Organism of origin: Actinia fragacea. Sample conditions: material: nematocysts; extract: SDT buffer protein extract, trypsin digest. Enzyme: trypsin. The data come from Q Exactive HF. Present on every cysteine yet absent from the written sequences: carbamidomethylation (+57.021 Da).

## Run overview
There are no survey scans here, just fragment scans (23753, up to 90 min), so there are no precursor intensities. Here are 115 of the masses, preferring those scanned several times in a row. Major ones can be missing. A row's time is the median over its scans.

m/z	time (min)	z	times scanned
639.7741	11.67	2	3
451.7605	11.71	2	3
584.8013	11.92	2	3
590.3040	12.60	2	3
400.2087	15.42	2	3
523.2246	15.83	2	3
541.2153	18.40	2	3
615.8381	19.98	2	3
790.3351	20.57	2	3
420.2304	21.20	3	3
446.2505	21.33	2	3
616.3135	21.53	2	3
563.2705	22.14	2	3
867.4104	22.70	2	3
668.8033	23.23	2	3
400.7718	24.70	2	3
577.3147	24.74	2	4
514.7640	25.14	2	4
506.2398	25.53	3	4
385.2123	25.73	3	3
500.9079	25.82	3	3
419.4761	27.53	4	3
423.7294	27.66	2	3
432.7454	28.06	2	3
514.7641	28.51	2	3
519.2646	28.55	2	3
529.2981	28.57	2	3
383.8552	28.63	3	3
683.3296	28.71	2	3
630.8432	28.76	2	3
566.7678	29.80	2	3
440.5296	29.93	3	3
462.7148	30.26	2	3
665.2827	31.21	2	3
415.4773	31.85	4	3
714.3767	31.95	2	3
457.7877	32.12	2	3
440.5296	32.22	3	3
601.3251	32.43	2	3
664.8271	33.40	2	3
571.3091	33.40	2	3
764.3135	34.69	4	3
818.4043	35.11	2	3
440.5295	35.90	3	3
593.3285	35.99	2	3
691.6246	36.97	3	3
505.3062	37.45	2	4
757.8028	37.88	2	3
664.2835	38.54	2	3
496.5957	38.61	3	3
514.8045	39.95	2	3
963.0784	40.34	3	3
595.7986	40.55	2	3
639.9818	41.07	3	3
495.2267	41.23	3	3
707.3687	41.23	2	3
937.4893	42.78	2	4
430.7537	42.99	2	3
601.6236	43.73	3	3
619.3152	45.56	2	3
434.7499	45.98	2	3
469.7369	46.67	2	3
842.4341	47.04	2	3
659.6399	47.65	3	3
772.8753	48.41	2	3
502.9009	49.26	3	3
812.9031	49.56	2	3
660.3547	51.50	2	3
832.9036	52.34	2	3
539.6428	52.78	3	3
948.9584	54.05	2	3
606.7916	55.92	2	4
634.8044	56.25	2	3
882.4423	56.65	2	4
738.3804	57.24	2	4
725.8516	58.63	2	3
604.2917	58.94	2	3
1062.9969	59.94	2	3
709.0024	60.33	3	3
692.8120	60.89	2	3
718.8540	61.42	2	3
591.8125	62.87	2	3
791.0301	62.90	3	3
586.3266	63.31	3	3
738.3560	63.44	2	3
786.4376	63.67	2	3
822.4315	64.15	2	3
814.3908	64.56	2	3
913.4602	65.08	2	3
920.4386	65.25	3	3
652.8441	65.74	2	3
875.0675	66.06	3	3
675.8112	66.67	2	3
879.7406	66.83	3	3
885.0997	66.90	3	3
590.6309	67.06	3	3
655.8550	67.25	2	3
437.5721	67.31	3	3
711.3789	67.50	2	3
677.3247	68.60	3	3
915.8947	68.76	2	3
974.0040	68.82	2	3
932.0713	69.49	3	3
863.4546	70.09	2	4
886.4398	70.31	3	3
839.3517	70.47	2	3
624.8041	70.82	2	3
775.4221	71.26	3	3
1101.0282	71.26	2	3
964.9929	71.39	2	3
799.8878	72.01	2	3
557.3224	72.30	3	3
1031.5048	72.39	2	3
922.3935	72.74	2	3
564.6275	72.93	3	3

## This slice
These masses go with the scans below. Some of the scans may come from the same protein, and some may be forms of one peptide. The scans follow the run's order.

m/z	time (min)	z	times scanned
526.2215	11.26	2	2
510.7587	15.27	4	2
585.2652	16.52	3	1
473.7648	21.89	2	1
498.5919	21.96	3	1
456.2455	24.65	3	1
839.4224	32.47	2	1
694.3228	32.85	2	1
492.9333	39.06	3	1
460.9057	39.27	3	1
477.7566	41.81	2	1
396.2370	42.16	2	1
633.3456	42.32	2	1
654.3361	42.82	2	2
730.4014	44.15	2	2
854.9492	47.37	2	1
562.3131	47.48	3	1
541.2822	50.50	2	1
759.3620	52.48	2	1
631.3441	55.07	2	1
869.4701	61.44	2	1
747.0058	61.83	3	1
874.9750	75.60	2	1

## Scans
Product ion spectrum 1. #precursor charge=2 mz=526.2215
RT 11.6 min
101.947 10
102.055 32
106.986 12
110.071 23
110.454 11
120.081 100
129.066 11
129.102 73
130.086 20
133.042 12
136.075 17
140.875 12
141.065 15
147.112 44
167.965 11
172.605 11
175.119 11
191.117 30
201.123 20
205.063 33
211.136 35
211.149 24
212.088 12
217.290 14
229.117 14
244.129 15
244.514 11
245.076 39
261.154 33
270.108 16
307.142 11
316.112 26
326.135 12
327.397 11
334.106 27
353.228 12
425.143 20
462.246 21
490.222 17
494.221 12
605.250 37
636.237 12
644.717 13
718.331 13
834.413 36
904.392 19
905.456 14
Fragment matches:
  102.055 imm. E
  129.102 y1-H2O
  130.086 y1-NH3
  141.065 b2-CH4SO
  147.112 y1
  205.063 b2
  244.129 y2-NH3
  261.154 y2
  270.108 b3-CH4SO
  334.106 b3
  490.222 y4
  494.221 precursor-CH4SO^2+
  605.250 y5
  718.331 y6
  904.392 y8
Peptide call: M[Oxidation]GEIDNDNK 0.99
Protein: Major antigen-like (LOC116302485, A0A6P8ILG1, Actinia tenebrosa)

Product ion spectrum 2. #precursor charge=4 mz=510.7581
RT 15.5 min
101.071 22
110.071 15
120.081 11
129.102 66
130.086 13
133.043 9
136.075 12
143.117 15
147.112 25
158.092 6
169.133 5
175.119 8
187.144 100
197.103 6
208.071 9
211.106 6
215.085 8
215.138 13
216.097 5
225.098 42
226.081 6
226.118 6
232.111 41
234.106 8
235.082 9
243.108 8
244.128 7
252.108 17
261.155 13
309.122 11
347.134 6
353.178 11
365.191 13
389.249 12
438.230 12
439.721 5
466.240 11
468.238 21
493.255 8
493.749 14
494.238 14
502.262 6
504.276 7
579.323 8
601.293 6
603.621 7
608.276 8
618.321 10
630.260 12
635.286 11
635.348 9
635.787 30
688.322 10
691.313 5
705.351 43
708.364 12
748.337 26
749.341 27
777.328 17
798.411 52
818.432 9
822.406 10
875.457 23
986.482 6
Fragment matches:
  101.071 imm. Q
  110.071 imm. H
  129.102 y1-H2O
  130.086 y1-NH3
  147.112 y1
  187.144 a2
  215.138 b2
  216.097 int. NT
  243.108 int. NQ
  244.128 y2-NH3
  252.108 int. NH
  261.155 y2
  353.178 y6^2+
  365.191 int. INH
  389.249 y3
  438.230 y8^2+
  466.240 b4
  493.255 y9-H2O^2+
  493.749 y9-NH3^2+
  494.238 int. NHLE
  502.262 y9^2+
  504.276 y4
  579.323 b5
  601.293 y5-NH3
  618.321 y5
  688.322 y6-NH3
  705.351 y6
  708.364 b6
  818.432 y7
  822.406 b7
  875.457 y8
  986.482 y9-NH3
Peptide call: TINHLENTNQGLSNDKNK 0.99
Protein: Major antigen-like (LOC116302485, A0A6P8ILG1, Actinia tenebrosa)

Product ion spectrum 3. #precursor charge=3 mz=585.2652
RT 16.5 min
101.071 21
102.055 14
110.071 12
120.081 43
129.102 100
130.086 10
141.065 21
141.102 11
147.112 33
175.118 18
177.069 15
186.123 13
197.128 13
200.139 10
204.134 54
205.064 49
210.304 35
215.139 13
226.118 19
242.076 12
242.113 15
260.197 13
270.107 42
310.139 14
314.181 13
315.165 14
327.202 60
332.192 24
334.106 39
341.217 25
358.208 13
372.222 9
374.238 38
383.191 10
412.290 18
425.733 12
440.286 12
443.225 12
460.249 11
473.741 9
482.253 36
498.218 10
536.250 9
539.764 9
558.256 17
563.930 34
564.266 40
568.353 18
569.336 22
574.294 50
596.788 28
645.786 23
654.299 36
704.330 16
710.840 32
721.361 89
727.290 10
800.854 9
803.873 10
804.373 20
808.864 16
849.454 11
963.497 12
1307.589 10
Against scan 1, this peptide measures about 702.35 Da heavier. Recurring here: scan 1's b2, b3 and y1. Moved by the same mass: scan 1's y2 to 963.497 (y8 here), y5 to 1307.589 (y11 here).
Fragment matches:
  101.071 imm. Q
  102.055 imm. E
  120.081 imm. F
  129.102 y1-H2O
  130.086 y1-NH3
  141.065 b2-CH4SO
  147.112 y1
  177.069 a2
  186.123 y2-H2O
  204.134 y2
  205.064 b2
  270.107 b3-CH4SO
  314.181 y3-H2O
  315.165 y3-NH3
  332.192 y3
  334.106 b3
  383.191 b4-CH4SO
  443.225 y4-NH3
  460.249 y4
  473.741 y8-NH3^2+
  482.253 y8^2+
  498.218 b5-CH4SO
  536.250 y14^3+
  539.764 y9^2+
  563.930 precursor-CH4SO^3+
  564.266 precursor-CH4SO^3+ iso1
  574.294 y5
  596.788 y10^2+
  645.786 y11-NH3^2+
  654.299 y11^2+
  704.330 y6-NH3
  710.840 y12^2+
  721.361 y6
  727.290 b7-CH4SO
  803.873 y14^2+
  849.454 y7
  963.497 y8
  1307.589 y11
Peptide call: M[Oxidation]GEIDNDNKFNQQGK 0.99
Protein: Major antigen-like (LOC116302485, A0A6P8ILG1, Actinia tenebrosa)

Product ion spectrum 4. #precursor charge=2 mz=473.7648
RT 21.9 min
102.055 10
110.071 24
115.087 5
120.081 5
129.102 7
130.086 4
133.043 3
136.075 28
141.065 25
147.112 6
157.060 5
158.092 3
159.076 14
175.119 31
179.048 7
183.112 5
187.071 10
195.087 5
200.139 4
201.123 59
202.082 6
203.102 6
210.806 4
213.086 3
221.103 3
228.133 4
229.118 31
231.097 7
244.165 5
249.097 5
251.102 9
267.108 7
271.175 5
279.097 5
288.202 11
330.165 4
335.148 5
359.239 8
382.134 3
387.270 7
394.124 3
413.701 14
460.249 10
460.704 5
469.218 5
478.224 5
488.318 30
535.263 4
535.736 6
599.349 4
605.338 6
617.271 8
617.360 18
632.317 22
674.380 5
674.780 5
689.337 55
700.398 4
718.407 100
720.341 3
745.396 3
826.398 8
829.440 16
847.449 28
Fragment matches:
  102.055 imm. E
  158.092 y1-NH3
  175.119 y1
  201.123 a2
  203.102 int. ET-CO
  213.086 int. ET-H2O
  229.118 b2
  231.097 int. ET
  271.175 y2-NH3
  288.202 y2
  330.165 b3
  387.270 y3
  488.318 y4
  599.349 y5-H2O
  617.360 y5
  700.398 y6-H2O
  718.407 y6
  829.440 y7-H2O
  847.449 y7
Peptide call: VETETVIR 0.99
Protein: Major antigen-like (LOC116302485, A0A6P8ILG1, Actinia tenebrosa)

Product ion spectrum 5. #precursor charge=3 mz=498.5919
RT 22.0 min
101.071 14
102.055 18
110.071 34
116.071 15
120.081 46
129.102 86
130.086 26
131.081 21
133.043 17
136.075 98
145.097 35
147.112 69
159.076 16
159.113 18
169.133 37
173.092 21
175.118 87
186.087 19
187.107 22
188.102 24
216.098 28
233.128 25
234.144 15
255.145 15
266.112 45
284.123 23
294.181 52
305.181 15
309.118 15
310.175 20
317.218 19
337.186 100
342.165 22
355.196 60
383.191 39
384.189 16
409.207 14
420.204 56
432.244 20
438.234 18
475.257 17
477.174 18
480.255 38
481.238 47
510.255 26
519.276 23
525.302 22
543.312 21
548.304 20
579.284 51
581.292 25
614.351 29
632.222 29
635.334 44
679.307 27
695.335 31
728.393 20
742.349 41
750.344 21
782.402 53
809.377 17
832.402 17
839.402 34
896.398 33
Fragment matches:
  102.055 imm. E
  120.081 imm. F
  129.102 y1-H2O
  130.086 y1-NH3
  147.112 y1
  294.181 y2
  409.207 y3
  510.255 y4
  525.302 b5-H2O
  543.312 b5
  581.292 y5
  614.351 b6
  695.335 y6
  728.393 b7
  782.402 b8-NH3
Peptide call: KELATANANATDFK 0.99
Protein: Major antigen-like (LOC116302485, A0A6P8ILG1, Actinia tenebrosa)

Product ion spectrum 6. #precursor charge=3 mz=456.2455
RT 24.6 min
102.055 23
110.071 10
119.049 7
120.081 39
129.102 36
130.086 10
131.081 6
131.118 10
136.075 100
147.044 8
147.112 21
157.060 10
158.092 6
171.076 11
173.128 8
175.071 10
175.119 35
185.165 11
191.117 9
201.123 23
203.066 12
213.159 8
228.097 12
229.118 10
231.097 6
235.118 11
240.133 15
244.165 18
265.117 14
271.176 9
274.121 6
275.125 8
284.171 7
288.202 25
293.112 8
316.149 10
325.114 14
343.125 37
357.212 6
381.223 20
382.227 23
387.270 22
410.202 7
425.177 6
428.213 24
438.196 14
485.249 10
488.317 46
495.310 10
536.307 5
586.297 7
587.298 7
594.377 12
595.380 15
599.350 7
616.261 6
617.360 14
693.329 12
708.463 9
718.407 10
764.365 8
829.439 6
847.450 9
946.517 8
Relative to scan 4, this peptide measures about 420.20 Da heavier. Shared peaks include that scan's y1, y2, y3, y4, y5, y6 and y7.
Fragment matches:
  102.055 imm. E
  136.075 imm. Y
  158.092 y1-NH3
  175.119 y1
  265.117 a2
  271.176 y2-NH3
  288.202 y2
  293.112 b2
  357.212 int. EKV
  387.270 y3
  488.317 y4
  599.350 y5-H2O
  617.360 y5
  718.407 y6
  829.439 y7-H2O
  847.450 y7
  946.517 y8
Peptide call: YEKVETETVIR 0.99
Protein: Major antigen-like (LOC116302485, A0A6P8ILG1, Actinia tenebrosa)

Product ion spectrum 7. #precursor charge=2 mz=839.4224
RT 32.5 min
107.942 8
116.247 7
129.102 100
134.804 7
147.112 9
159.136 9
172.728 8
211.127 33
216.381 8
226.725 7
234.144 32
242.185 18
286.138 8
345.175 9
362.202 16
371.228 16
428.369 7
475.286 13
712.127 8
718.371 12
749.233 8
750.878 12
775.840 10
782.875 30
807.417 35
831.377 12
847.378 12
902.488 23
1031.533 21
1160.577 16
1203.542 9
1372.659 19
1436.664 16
Fragment matches:
  129.102 y1-H2O
  147.112 y1
  234.144 y2
  242.185 b2
  345.175 y3-NH3
  362.202 y3
  371.228 b3
  475.286 y4
  718.371 y6
  750.878 y13-CH4SO^2+
  782.875 y13^2+
  807.417 precursor-CH4SO^2+
  847.378 b7
  902.488 y8
  1031.533 y9
  1160.577 y10
  1203.542 b10
  1372.659 y12-CH4SO
  1436.664 y12
Peptide call: IKEM[Oxidation]EEALNELQSK 0.99
Protein: Major antigen-like (LOC116302485, A0A6P8ILG1, Actinia tenebrosa)

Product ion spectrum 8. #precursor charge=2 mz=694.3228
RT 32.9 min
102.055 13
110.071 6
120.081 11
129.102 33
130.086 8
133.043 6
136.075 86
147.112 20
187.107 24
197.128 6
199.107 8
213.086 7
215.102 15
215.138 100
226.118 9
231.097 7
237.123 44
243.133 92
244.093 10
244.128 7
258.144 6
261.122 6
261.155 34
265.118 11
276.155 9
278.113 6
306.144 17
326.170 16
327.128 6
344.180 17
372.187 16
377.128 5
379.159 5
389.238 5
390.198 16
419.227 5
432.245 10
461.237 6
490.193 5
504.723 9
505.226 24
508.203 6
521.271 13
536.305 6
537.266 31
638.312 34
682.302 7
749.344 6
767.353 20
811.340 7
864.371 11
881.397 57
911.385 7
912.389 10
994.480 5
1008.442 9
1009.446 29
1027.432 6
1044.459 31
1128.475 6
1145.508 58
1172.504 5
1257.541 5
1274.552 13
Fragment matches:
  102.055 imm. E
  120.081 imm. F
  129.102 y1-H2O
  130.086 y1-NH3
  136.075 imm. Y
  147.112 y1
  213.086 int. ET-H2O
  215.138 a2
  231.097 int. ET
  237.123 int. TY-CO
  243.133 b2
  244.093 int. NE
  244.128 y2-NH3
  261.155 y2
  265.118 int. TY
  278.113 int. YN
  326.170 b3-H2O
  344.180 b3
  372.187 y3-H2O
  379.159 int. TYN
  390.198 y3
  508.203 int. ETYN
  537.266 y4
  638.312 y5
  749.344 y6-H2O
  767.353 y6
  864.371 y7-NH3
  881.397 y7
  1027.432 y8-NH3
  1044.459 y8
  1128.475 y9-NH3
  1145.508 y9
  1274.552 y10
Peptide call: LETYNETFENK 0.99
Protein: Major antigen-like (LOC116302485, A0A6P8ILG1, Actinia tenebrosa)

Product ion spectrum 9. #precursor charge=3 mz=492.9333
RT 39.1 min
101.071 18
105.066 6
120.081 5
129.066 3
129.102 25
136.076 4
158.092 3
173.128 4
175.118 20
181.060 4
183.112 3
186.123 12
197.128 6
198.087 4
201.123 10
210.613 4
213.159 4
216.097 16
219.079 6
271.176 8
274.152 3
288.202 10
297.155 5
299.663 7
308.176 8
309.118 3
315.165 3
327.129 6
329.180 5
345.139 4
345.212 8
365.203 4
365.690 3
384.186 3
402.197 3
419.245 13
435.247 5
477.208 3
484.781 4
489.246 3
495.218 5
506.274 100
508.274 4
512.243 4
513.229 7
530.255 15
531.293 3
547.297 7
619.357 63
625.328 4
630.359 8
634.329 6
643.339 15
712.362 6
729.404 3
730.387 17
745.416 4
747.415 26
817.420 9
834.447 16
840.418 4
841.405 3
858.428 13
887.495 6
Fragment matches:
  101.071 imm. Q
  158.092 y1-NH3
  173.128 int. LS-CO
  175.118 y1
  183.112 int. LS-H2O
  186.123 b2
  198.087 int. SQ-H2O
  201.123 int. LS
  216.097 int. SQ
  219.079 int. SM
  271.176 y2-NH3
  288.202 y2
  297.155 b3-H2O
  315.165 b3
  327.129 int. ESQ-H2O
  329.180 int. SQL
  345.139 int. ESQ
  365.203 y6-H2O^2+
  365.690 b7^2+
  384.186 b4-H2O
  402.197 b4
  419.245 y3
  489.246 y4-NH3
  506.274 y4
  512.243 b5-H2O
  513.229 b5-NH3
  530.255 b5
  619.357 y5
  625.328 b6-H2O
  643.339 b6
  712.362 b7-H2O
  729.404 y6-H2O
  747.415 y6
  817.420 y7-NH3
  834.447 y7
  840.418 b8-H2O
  841.405 b8-NH3
  858.428 b8
Peptide call: GKESQLSQISMLR 0.98
Protein: Major antigen-like (LOC116302485, A0A6P8ILG1, Actinia tenebrosa)

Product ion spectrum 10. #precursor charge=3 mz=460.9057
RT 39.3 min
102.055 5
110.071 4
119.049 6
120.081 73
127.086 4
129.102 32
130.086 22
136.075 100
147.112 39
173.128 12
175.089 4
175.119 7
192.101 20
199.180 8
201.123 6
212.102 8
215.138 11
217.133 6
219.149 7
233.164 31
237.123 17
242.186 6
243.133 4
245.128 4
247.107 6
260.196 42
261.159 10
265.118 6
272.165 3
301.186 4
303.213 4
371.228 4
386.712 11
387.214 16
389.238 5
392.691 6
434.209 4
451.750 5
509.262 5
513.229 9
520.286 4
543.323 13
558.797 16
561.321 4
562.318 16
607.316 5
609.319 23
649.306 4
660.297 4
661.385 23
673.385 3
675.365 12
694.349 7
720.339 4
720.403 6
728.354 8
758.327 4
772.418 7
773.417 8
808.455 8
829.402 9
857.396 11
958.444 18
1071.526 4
Fragment matches:
  102.055 imm. E
  129.102 y1-H2O
  130.086 y1-NH3
  136.075 imm. Y
  147.112 y1
  237.123 a2
  242.186 y2-H2O
  247.107 b2-H2O
  260.196 y2
  265.118 b2
  371.228 y3-H2O
  389.238 y3
  451.750 y7^2+
  509.262 y8^2+
  558.797 y9^2+
  609.319 y10^2+
Peptide call: YTVDRLEDEIK 0.99
Protein: Major antigen-like (LOC116302485, A0A6P8ILG1, Actinia tenebrosa)

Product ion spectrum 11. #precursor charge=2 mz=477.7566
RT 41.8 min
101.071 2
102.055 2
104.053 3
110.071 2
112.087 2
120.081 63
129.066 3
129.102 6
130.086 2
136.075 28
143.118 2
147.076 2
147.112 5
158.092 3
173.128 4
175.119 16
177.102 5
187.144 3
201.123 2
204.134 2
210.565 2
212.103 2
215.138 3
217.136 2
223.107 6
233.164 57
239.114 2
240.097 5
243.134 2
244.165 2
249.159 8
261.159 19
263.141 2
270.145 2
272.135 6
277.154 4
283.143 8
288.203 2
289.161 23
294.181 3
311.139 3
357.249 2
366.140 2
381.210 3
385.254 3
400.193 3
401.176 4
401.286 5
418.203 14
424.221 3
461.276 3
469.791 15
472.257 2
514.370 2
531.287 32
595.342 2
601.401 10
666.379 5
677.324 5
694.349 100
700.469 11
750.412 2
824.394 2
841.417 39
Fragment matches:
  102.055 imm. E
  112.087 imm. R-NH3
  120.081 imm. F
  136.075 imm. Y
  158.092 y1-NH3
  175.119 y1
  215.138 int. LE-CO
  233.164 a2
  243.134 int. LE
  249.159 int. YL-CO
  261.159 b2
  272.135 y2-NH3
  277.154 int. YL
  283.143 int. FY-CO
  289.161 y2
  311.139 int. FY
  400.193 y3-H2O
  401.176 y3-NH3
  418.203 y3
  424.221 b3
  531.287 y4
  677.324 y5-NH3
  694.349 y5
  824.394 y6-NH3
  841.417 y6
Peptide call: IFYLENR 0.99
Protein: Major antigen-like (LOC116302485, A0A6P8ILG1, Actinia tenebrosa)

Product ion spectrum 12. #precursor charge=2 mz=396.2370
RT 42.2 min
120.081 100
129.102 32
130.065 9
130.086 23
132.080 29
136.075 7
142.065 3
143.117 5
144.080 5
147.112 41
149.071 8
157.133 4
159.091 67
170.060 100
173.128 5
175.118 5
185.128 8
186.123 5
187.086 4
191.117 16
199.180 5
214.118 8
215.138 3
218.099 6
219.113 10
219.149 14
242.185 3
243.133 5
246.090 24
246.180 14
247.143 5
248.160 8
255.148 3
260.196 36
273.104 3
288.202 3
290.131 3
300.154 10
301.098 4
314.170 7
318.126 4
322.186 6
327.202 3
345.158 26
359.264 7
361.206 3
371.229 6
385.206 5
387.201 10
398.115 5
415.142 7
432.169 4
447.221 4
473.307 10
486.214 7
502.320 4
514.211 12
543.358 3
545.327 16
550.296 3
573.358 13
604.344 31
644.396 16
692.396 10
Fragment matches:
  120.081 imm. F
  129.102 y1-H2O
  130.086 y1-NH3
  147.112 y1
  191.117 a2
  219.113 b2
  242.185 y2-H2O
  260.196 y2
  314.170 int. ALE
  371.229 y3-H2O
  385.206 int. AALE
  502.320 y4
  573.358 y5
  644.396 y6
Peptide call: FAALEIK 0.99
Protein: Major antigen-like (LOC116302485, A0A6P8ILG1, Actinia tenebrosa)

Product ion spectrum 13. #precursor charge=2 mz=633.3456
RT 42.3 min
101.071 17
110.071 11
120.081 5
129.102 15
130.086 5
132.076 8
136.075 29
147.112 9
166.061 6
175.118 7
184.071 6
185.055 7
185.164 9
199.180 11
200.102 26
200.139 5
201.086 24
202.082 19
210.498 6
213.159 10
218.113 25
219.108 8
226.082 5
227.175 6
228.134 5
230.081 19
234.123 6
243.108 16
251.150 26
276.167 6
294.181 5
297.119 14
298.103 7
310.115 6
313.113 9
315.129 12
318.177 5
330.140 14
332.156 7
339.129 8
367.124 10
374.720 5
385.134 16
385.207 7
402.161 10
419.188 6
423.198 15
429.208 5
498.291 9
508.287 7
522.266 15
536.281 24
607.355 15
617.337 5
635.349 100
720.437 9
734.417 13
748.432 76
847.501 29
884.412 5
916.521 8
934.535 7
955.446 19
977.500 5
Fragment matches:
  101.071 imm. Q
  110.071 imm. H
  184.071 int. SN-H2O
  185.164 int. LV-CO
  200.102 y2-H2O
  201.086 y2-NH3
  202.082 int. SN
  213.159 int. LV
  218.113 y2
  243.108 int. NQ
  251.150 b2
  310.115 int. HGD
  315.129 y3-NH3
  318.177 b6^2+
  330.140 int. SNQ
  332.156 y3
  374.720 b7^2+
  385.207 int. GDLV
  402.161 y4-NH3
  419.188 y4
  423.198 b4
  429.208 int. VSNQ
  508.287 a5
  536.281 b5
  607.355 a6
  617.337 b6-H2O
  635.349 b6
  720.437 a7
  748.432 b7
  847.501 b8
  916.521 b9-H2O
  934.535 b9
Peptide call: LHGDLVIVSNQA 0.99
Protein: Major antigen-like (LOC116302485, A0A6P8ILG1, Actinia tenebrosa)

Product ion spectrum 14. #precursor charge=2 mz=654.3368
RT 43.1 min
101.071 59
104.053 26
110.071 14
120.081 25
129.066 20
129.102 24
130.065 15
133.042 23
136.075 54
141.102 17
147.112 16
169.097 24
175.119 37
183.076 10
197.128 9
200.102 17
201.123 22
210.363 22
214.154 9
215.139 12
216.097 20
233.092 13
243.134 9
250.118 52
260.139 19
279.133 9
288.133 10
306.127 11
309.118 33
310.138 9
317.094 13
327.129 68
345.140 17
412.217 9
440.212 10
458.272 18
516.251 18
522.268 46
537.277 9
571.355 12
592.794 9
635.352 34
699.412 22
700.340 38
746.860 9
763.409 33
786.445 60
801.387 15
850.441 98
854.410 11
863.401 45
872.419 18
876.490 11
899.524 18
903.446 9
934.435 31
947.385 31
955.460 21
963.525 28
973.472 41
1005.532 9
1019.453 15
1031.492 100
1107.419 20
Fragment matches:
  101.071 imm. Q
  104.053 imm. M
  175.119 y1
  327.129 b3-H2O
  345.140 b3
  440.212 b4-H2O
  458.272 y4-CH4SO
  522.268 y4
  571.355 y5-CH4SO
  635.352 y5
  699.412 y6-CH4SO
  763.409 y6
  786.445 y7-CH4SO
  850.441 y7
  899.524 y8-CH4SO
  963.525 y8
Peptide call: ESQLSQISM[Oxidation]LR 0.99
Protein: Major antigen-like (LOC116302485, A0A6P8ILG1, Actinia tenebrosa)

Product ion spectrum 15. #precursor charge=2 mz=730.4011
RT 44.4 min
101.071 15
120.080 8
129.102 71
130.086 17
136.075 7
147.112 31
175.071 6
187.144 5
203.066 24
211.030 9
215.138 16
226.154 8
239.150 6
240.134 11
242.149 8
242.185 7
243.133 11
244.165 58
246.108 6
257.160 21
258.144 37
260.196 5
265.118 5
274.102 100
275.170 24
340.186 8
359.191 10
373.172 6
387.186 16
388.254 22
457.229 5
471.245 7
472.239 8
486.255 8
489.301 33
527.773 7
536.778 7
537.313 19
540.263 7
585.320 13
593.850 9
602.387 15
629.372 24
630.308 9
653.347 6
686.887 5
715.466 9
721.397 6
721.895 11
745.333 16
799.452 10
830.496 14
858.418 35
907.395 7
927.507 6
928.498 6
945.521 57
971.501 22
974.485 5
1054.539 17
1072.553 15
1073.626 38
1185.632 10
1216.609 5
Fragment matches:
  101.071 imm. Q
  129.102 y1-H2O
  130.086 y1-NH3
  147.112 y1
  175.071 a2
  187.144 int. IT-CO
  203.066 b2
  215.138 int. IT
  242.149 int. LQ
  242.185 int. LK
  246.108 a3
  257.160 y2-H2O
  258.144 y2-NH3
  274.102 b3
  275.170 y2
  359.191 a4
  373.172 b7^2+
  387.186 b4
  388.254 y3
  457.229 int. DDII
  472.239 int. LKDD
  486.255 b9^2+
  489.301 y4
  527.773 b10-H2O^2+
  536.778 b10^2+
  537.313 y9^2+
  593.850 y10^2+
  602.387 y5
  629.372 y11^2+
  630.308 b6
  686.887 y12^2+
  715.466 y6
  721.397 precursor-H2O^2+
  721.895 precursor-NH3^2+
  745.333 b7
  830.496 y7
  858.418 b8
  927.507 y8-H2O
  928.498 y8-NH3
  945.521 y8
  971.501 b9
  1054.539 b10-H2O
  1072.553 b10
  1073.626 y9
  1185.632 b11
Peptide call: SDALKDDIITLQK 0.99
Protein: Major antigen-like (LOC116302485, A0A6P8ILG1, Actinia tenebrosa)

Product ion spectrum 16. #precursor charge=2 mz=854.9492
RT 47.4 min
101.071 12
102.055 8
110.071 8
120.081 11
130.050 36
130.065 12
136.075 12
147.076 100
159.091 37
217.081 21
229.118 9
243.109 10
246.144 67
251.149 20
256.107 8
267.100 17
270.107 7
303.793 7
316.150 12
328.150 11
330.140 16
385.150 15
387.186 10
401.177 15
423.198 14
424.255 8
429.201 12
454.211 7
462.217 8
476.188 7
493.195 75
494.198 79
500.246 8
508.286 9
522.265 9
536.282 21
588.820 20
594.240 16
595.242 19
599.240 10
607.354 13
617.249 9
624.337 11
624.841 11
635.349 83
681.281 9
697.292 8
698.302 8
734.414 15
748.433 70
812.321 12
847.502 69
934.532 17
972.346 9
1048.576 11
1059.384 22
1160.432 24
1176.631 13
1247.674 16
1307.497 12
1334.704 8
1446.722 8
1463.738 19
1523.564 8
Relative to scan 13, the neutral mass is about 443.21 Da heavier. Recurring here: that scan's b2, b4, b5, b6, b7, b8 and b9.
Fragment matches:
  101.071 imm. Q
  102.055 imm. E
  110.071 imm. H
  130.050 y1-NH3
  147.076 y1
  217.081 int. SE
  229.118 y2-NH3
  243.109 int. NQ
  246.144 y2
  251.149 b2
  316.150 int. SEV
  330.140 int. SNQ
  387.186 int. ASEV
  401.177 int. SNQA
  423.198 b4
  424.255 b8^2+
  462.217 y4
  508.286 a5
  536.282 b5
  588.820 b11^2+
  607.354 a6
  624.337 b12^2+
  624.841 b12^2+ iso1
  635.349 b6
  748.433 b7
  847.502 b8
  934.532 b9
  1048.576 b10
  1176.631 b11
  1247.674 b12
  1334.704 b13
  1446.722 b14-NH3
  1463.738 b14
Peptide call: LHGDLVIVSNQASEVQ 0.99
Protein: Major antigen-like (LOC116302485, A0A6P8ILG1, Actinia tenebrosa)

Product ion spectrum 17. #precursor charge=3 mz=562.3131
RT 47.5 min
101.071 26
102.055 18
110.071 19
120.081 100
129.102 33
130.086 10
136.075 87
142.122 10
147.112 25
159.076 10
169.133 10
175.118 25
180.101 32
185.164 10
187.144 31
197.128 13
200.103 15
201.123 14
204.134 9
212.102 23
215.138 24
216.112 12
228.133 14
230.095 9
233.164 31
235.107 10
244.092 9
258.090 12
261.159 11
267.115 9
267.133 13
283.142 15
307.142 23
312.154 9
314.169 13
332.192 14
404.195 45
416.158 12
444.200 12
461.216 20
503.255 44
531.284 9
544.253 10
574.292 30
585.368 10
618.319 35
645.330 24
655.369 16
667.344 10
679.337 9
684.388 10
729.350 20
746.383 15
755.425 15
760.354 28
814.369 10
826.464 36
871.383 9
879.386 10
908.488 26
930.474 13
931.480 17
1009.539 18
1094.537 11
Fragment matches:
  101.071 imm. Q
  102.055 imm. E
  129.102 y1-H2O
  130.086 y1-NH3
  147.112 y1
  201.123 y2-NH3
  332.192 y3
  531.284 y5
  618.319 y6
  684.388 b6
  729.350 y7-NH3
  746.383 y7
  755.425 b7
  826.464 b8
Peptide call: KIAELEAALQSAQNAK 0.99
Protein: Major antigen-like (LOC116302485, A0A6P8ILG1, Actinia tenebrosa)

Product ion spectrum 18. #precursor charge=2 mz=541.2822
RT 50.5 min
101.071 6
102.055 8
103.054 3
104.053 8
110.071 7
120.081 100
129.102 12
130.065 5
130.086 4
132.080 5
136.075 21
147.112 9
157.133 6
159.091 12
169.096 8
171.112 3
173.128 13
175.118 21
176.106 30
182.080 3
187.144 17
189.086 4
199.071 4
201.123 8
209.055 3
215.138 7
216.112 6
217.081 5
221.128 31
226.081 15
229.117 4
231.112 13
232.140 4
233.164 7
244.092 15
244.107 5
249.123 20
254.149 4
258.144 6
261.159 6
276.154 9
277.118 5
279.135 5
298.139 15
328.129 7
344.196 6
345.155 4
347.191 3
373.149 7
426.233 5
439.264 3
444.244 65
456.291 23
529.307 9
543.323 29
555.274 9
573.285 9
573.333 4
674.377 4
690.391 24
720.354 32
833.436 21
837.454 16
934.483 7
Fragment matches:
  102.055 imm. E
  120.081 imm. F
  129.102 y1-H2O
  130.086 y1-NH3
  147.112 y1
  169.096 int. PA
  187.144 int. TI-CO
  215.138 int. TI
  221.128 a2
  231.112 b2-H2O
  233.164 int. IF-CO
  249.123 b2
  258.144 y2-H2O
  261.159 int. IF
  276.154 y2
  277.118 int. FE
  298.139 int. EPA
  344.196 b3-H2O
  347.191 y3
  426.233 y4-H2O
  444.244 y4
  555.274 y5-H2O
  573.285 y5
  720.354 y6
  833.436 y7
  934.483 y8
Peptide call: FTIFEPAEK 0.99
Protein: Uncharacterized protein LOC116291958 (LOC116291958, A0A6P8HF54, Actinia tenebrosa)

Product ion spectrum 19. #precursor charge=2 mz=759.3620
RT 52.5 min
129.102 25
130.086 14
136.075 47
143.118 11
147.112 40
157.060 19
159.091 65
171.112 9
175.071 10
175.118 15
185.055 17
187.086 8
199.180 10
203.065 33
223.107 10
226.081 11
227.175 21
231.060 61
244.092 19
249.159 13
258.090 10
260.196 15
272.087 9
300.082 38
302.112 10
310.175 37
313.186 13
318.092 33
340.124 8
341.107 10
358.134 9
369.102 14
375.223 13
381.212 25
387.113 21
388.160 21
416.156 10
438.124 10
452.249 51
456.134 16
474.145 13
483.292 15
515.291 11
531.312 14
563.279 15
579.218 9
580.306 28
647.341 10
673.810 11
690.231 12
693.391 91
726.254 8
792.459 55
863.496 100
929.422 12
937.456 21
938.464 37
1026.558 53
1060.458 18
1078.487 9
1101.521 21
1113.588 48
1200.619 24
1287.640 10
Fragment matches:
  129.102 y1-H2O
  130.086 y1-NH3
  136.075 imm. Y
  143.118 int. AV-CO
  147.112 y1
  157.060 int. SS-H2O
  171.112 int. AV
  175.071 int. SS
  203.065 a2
  231.060 b2
  300.082 b3-H2O
  310.175 y2
  313.186 int. LQA
  318.092 b3
  381.212 y3
  387.113 b4-H2O
  452.249 y4
  474.145 b5-H2O
  563.279 y5-NH3
  580.306 y5
  693.391 y6
  726.254 b7
  792.459 y7
  863.496 y8
  1026.558 y9
  1113.588 y10
  1200.619 y11
Peptide call: DDSSSYAVLQAAYK 0.99
Protein: Major antigen-like (LOC116302485, A0A6P8ILG1, Actinia tenebrosa)

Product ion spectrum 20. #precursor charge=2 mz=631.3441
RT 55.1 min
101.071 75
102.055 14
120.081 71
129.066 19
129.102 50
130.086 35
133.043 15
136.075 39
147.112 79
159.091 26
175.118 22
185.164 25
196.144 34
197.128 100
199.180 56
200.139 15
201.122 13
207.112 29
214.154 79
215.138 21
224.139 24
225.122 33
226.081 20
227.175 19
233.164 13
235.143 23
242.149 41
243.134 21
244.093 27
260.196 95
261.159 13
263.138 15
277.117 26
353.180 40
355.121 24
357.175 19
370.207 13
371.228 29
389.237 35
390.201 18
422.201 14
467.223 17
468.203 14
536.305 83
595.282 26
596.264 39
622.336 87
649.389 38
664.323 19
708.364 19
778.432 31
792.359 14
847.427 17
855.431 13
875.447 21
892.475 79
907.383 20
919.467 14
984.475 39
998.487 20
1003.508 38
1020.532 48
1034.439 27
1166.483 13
Fragment matches: nothing assigned
Peptide call: unknown

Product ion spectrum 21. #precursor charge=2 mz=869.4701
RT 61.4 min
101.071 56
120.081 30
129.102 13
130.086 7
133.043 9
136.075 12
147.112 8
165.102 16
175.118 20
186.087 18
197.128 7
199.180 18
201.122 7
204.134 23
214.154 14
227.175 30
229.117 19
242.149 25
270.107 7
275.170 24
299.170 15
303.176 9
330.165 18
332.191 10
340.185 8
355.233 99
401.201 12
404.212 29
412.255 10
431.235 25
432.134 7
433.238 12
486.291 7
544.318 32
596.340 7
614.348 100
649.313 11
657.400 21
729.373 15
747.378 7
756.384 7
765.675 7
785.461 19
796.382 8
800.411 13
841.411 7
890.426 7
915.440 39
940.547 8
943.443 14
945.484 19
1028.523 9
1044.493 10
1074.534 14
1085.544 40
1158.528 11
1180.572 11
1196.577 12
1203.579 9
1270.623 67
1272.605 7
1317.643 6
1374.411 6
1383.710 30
Fragment matches:
  101.071 imm. Q
  129.102 y1-H2O
  130.086 y1-NH3
  147.112 y1
  186.087 int. GQ
  199.180 a2
  201.122 int. ID-CO
  204.134 y2
  214.154 int. LQ-CO
  227.175 b2
  229.117 int. ID
  242.149 int. LQ
  275.170 y3
  299.170 int. QIG
  340.185 int. PIE
  355.233 b3
  404.212 y4
  412.255 int. LQIG
  596.340 y6-H2O
  614.348 y6
  729.373 y7
  747.378 y15-H2O^2+
  756.384 y15^2+
  800.411 y8
  915.440 y9
  1028.523 y10
  1085.544 y11
  1196.577 y12-NH3
  1270.623 y13
  1383.710 y14
Peptide call: LLQIGQGIDADPIEAGK 0.99
Protein: Uncharacterized protein LOC116308018 (LOC116308018, A0A6P8J2L3, Actinia tenebrosa)

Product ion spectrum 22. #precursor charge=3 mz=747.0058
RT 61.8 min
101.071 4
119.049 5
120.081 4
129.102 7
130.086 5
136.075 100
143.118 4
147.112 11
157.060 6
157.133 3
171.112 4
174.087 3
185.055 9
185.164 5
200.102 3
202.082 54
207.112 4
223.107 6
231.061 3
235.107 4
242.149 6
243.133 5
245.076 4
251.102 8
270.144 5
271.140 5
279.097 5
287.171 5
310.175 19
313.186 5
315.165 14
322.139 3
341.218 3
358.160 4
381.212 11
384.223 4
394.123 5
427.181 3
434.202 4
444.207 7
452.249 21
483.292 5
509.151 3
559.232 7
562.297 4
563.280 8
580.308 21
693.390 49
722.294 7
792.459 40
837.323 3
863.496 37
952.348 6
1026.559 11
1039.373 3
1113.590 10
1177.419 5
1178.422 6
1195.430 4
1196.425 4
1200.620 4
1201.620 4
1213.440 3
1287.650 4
Relative to scan 19, the neutral mass is about 721.29 Da heavier. Shared peaks include that scan's y4, y5, y6, y7, y8, y9, y10 and y11. Shifted by that mass: that scan's b2 to 952.348 (b8 here), b3 to 1039.373 (b9 here).
Fragment matches:
  101.071 imm. Q
  129.102 y1-H2O
  130.086 y1-NH3
  136.075 imm. Y
  143.118 int. AV-CO
  147.112 y1
  171.112 int. AV
  174.087 a2
  185.055 b2-NH3
  200.102 int. QA
  202.082 b2
  207.112 int. YA-CO
  223.107 int. SY-CO
  231.061 int. DD
  235.107 int. YA
  242.149 int. LQ
  243.133 int. IE
  245.076 int. ED
  251.102 int. SY
  271.140 int. QAA
  279.097 int. DY
  287.171 a3
  310.175 y2
  313.186 int. LQA
  315.165 b3
  322.139 int. SYA
  341.218 int. VLQ
  358.160 int. IED
  381.212 y3
  384.223 int. LQAA
  394.123 int. DYD
  427.181 b4-NH3
  434.202 int. QAAY
  444.207 b4
  452.249 y4
  509.151 int. DYDD
  559.232 b5
  563.280 y5-NH3
  580.308 y5
  693.390 y6
  722.294 b6
  792.459 y7
  837.323 b7
  863.496 y8
  952.348 b8
  1026.559 y9
  1039.373 b9
  1113.590 y10
  1195.430 b11-H2O
  1196.425 b11-NH3
  1200.620 y11
  1201.620 y11 iso1
  1213.440 b11
  1287.650 y12
Peptide call: SNIEDYDDSSSYAVLQAAYK 0.99
Protein: Major antigen-like (LOC116302485, A0A6P8ILG1, Actinia tenebrosa)

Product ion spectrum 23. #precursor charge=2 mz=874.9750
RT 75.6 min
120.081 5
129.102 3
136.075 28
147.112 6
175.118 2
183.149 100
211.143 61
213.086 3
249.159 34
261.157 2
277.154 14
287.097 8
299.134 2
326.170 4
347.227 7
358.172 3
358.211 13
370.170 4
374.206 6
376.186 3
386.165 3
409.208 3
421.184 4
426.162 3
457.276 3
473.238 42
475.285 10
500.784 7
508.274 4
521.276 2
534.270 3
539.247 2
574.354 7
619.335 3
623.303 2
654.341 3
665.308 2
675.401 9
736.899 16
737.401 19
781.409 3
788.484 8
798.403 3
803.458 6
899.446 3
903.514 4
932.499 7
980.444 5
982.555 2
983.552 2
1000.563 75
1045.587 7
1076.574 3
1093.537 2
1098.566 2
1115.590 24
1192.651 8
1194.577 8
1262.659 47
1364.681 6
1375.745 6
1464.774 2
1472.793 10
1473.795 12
Fragment matches:
  120.081 imm. F
  129.102 y1-H2O
  136.075 imm. Y
  147.112 y1
  183.149 int. LP-CO
  211.143 int. LP
  213.086 int. DP
  249.159 a2
  261.157 int. IF
  277.154 b2
  326.170 int. PDL
  347.227 y3
  358.211 int. PIF
  374.206 b3
  376.186 int. IFD
  457.276 y4-H2O
  473.238 int. PIFD
  475.285 y4
  500.784 y9^2+
  574.354 y5
  654.341 int. PDLTVQ
  675.401 y6
  736.899 y13^2+
  737.401 y13^2+ iso1
  788.484 y7
  903.514 y8
  982.555 y9-H2O
  983.552 y9-H2O iso1
  1000.563 y9
  1098.566 y10-NH3
  1115.590 y10
  1262.659 y11
  1375.745 y12
  1472.793 y13
  1473.795 y13 iso1
Peptide call: YLPIFDPDLTVQSLK 0.99
Protein: Uncharacterized protein LOC116291958 (LOC116291958, A0A6P8HF54, Actinia tenebrosa)

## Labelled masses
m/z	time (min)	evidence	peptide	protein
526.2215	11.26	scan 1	M[Oxidation]GEIDNDNK	Major antigen-like (A0A6P8ILG1)
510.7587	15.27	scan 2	TINHLENTNQGLSNDKNK	Major antigen-like (A0A6P8ILG1)
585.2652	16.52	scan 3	M[Oxidation]GEIDNDNKFNQQGK	Major antigen-like (A0A6P8ILG1)
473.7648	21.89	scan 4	VETETVIR	Major antigen-like (A0A6P8ILG1)
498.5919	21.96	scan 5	KELATANANATDFK	Major antigen-like (A0A6P8ILG1)
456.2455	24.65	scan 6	YEKVETETVIR	Major antigen-like (A0A6P8ILG1)
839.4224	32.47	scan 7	IKEM[Oxidation]EEALNELQSK	Major antigen-like (A0A6P8ILG1)
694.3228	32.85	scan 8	LETYNETFENK	Major antigen-like (A0A6P8ILG1)
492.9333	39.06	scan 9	GKESQLSQISMLR	Major antigen-like (A0A6P8ILG1)
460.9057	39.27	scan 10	YTVDRLEDEIK	Major antigen-like (A0A6P8ILG1)
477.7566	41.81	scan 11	IFYLENR	Major antigen-like (A0A6P8ILG1)
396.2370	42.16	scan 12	FAALEIK	Major antigen-like (A0A6P8ILG1)
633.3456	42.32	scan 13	LHGDLVIVSNQA	Major antigen-like (A0A6P8ILG1)
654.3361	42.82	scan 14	ESQLSQISM[Oxidation]LR	Major antigen-like (A0A6P8ILG1)
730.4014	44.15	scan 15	SDALKDDIITLQK	Major antigen-like (A0A6P8ILG1)
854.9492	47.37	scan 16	LHGDLVIVSNQASEVQ	Major antigen-like (A0A6P8ILG1)
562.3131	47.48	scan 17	KIAELEAALQSAQNAK	Major antigen-like (A0A6P8ILG1)
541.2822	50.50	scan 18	FTIFEPAEK	Uncharacterized protein LOC116291958 (A0A6P8HF54)
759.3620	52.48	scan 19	DDSSSYAVLQAAYK	Major antigen-like (A0A6P8ILG1)
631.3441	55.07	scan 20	unknown	-
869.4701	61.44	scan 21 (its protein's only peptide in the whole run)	LLQIGQGIDADPIEAGK	Uncharacterized protein LOC116308018 (A0A6P8J2L3) (rests on one peptide)
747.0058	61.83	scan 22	SNIEDYDDSSSYAVLQAAYK	Major antigen-like (A0A6P8ILG1)
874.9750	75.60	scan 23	YLPIFDPDLTVQSLK	Uncharacterized protein LOC116291958 (A0A6P8HF54)

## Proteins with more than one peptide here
- Scans 1, 2, 3, 4, 5, 6, 7, 8, 9, 10, 11, 12, 13, 14, 15, 16, 17, 19 and 22: 19 peptides of Major antigen-like (LOC116302485, A0A6P8ILG1, Actinia tenebrosa). These scans cover residues 1936-1949, 1973-1979, 2018-2033, 2108-2121, 2153-2163, 2205-2220, 2295-2305, 2381-2391, 2460-2477, 2530-2549, 2583-2589, 2597-2609, 2639-2653 and 2680-2692 of its 2835 residues.
- Scans 18 and 23: 2 peptides of Uncharacterized protein LOC116291958 (LOC116291958, A0A6P8HF54, Actinia tenebrosa). These scans cover residues 908-922 and 988-996 of its 1076 residues.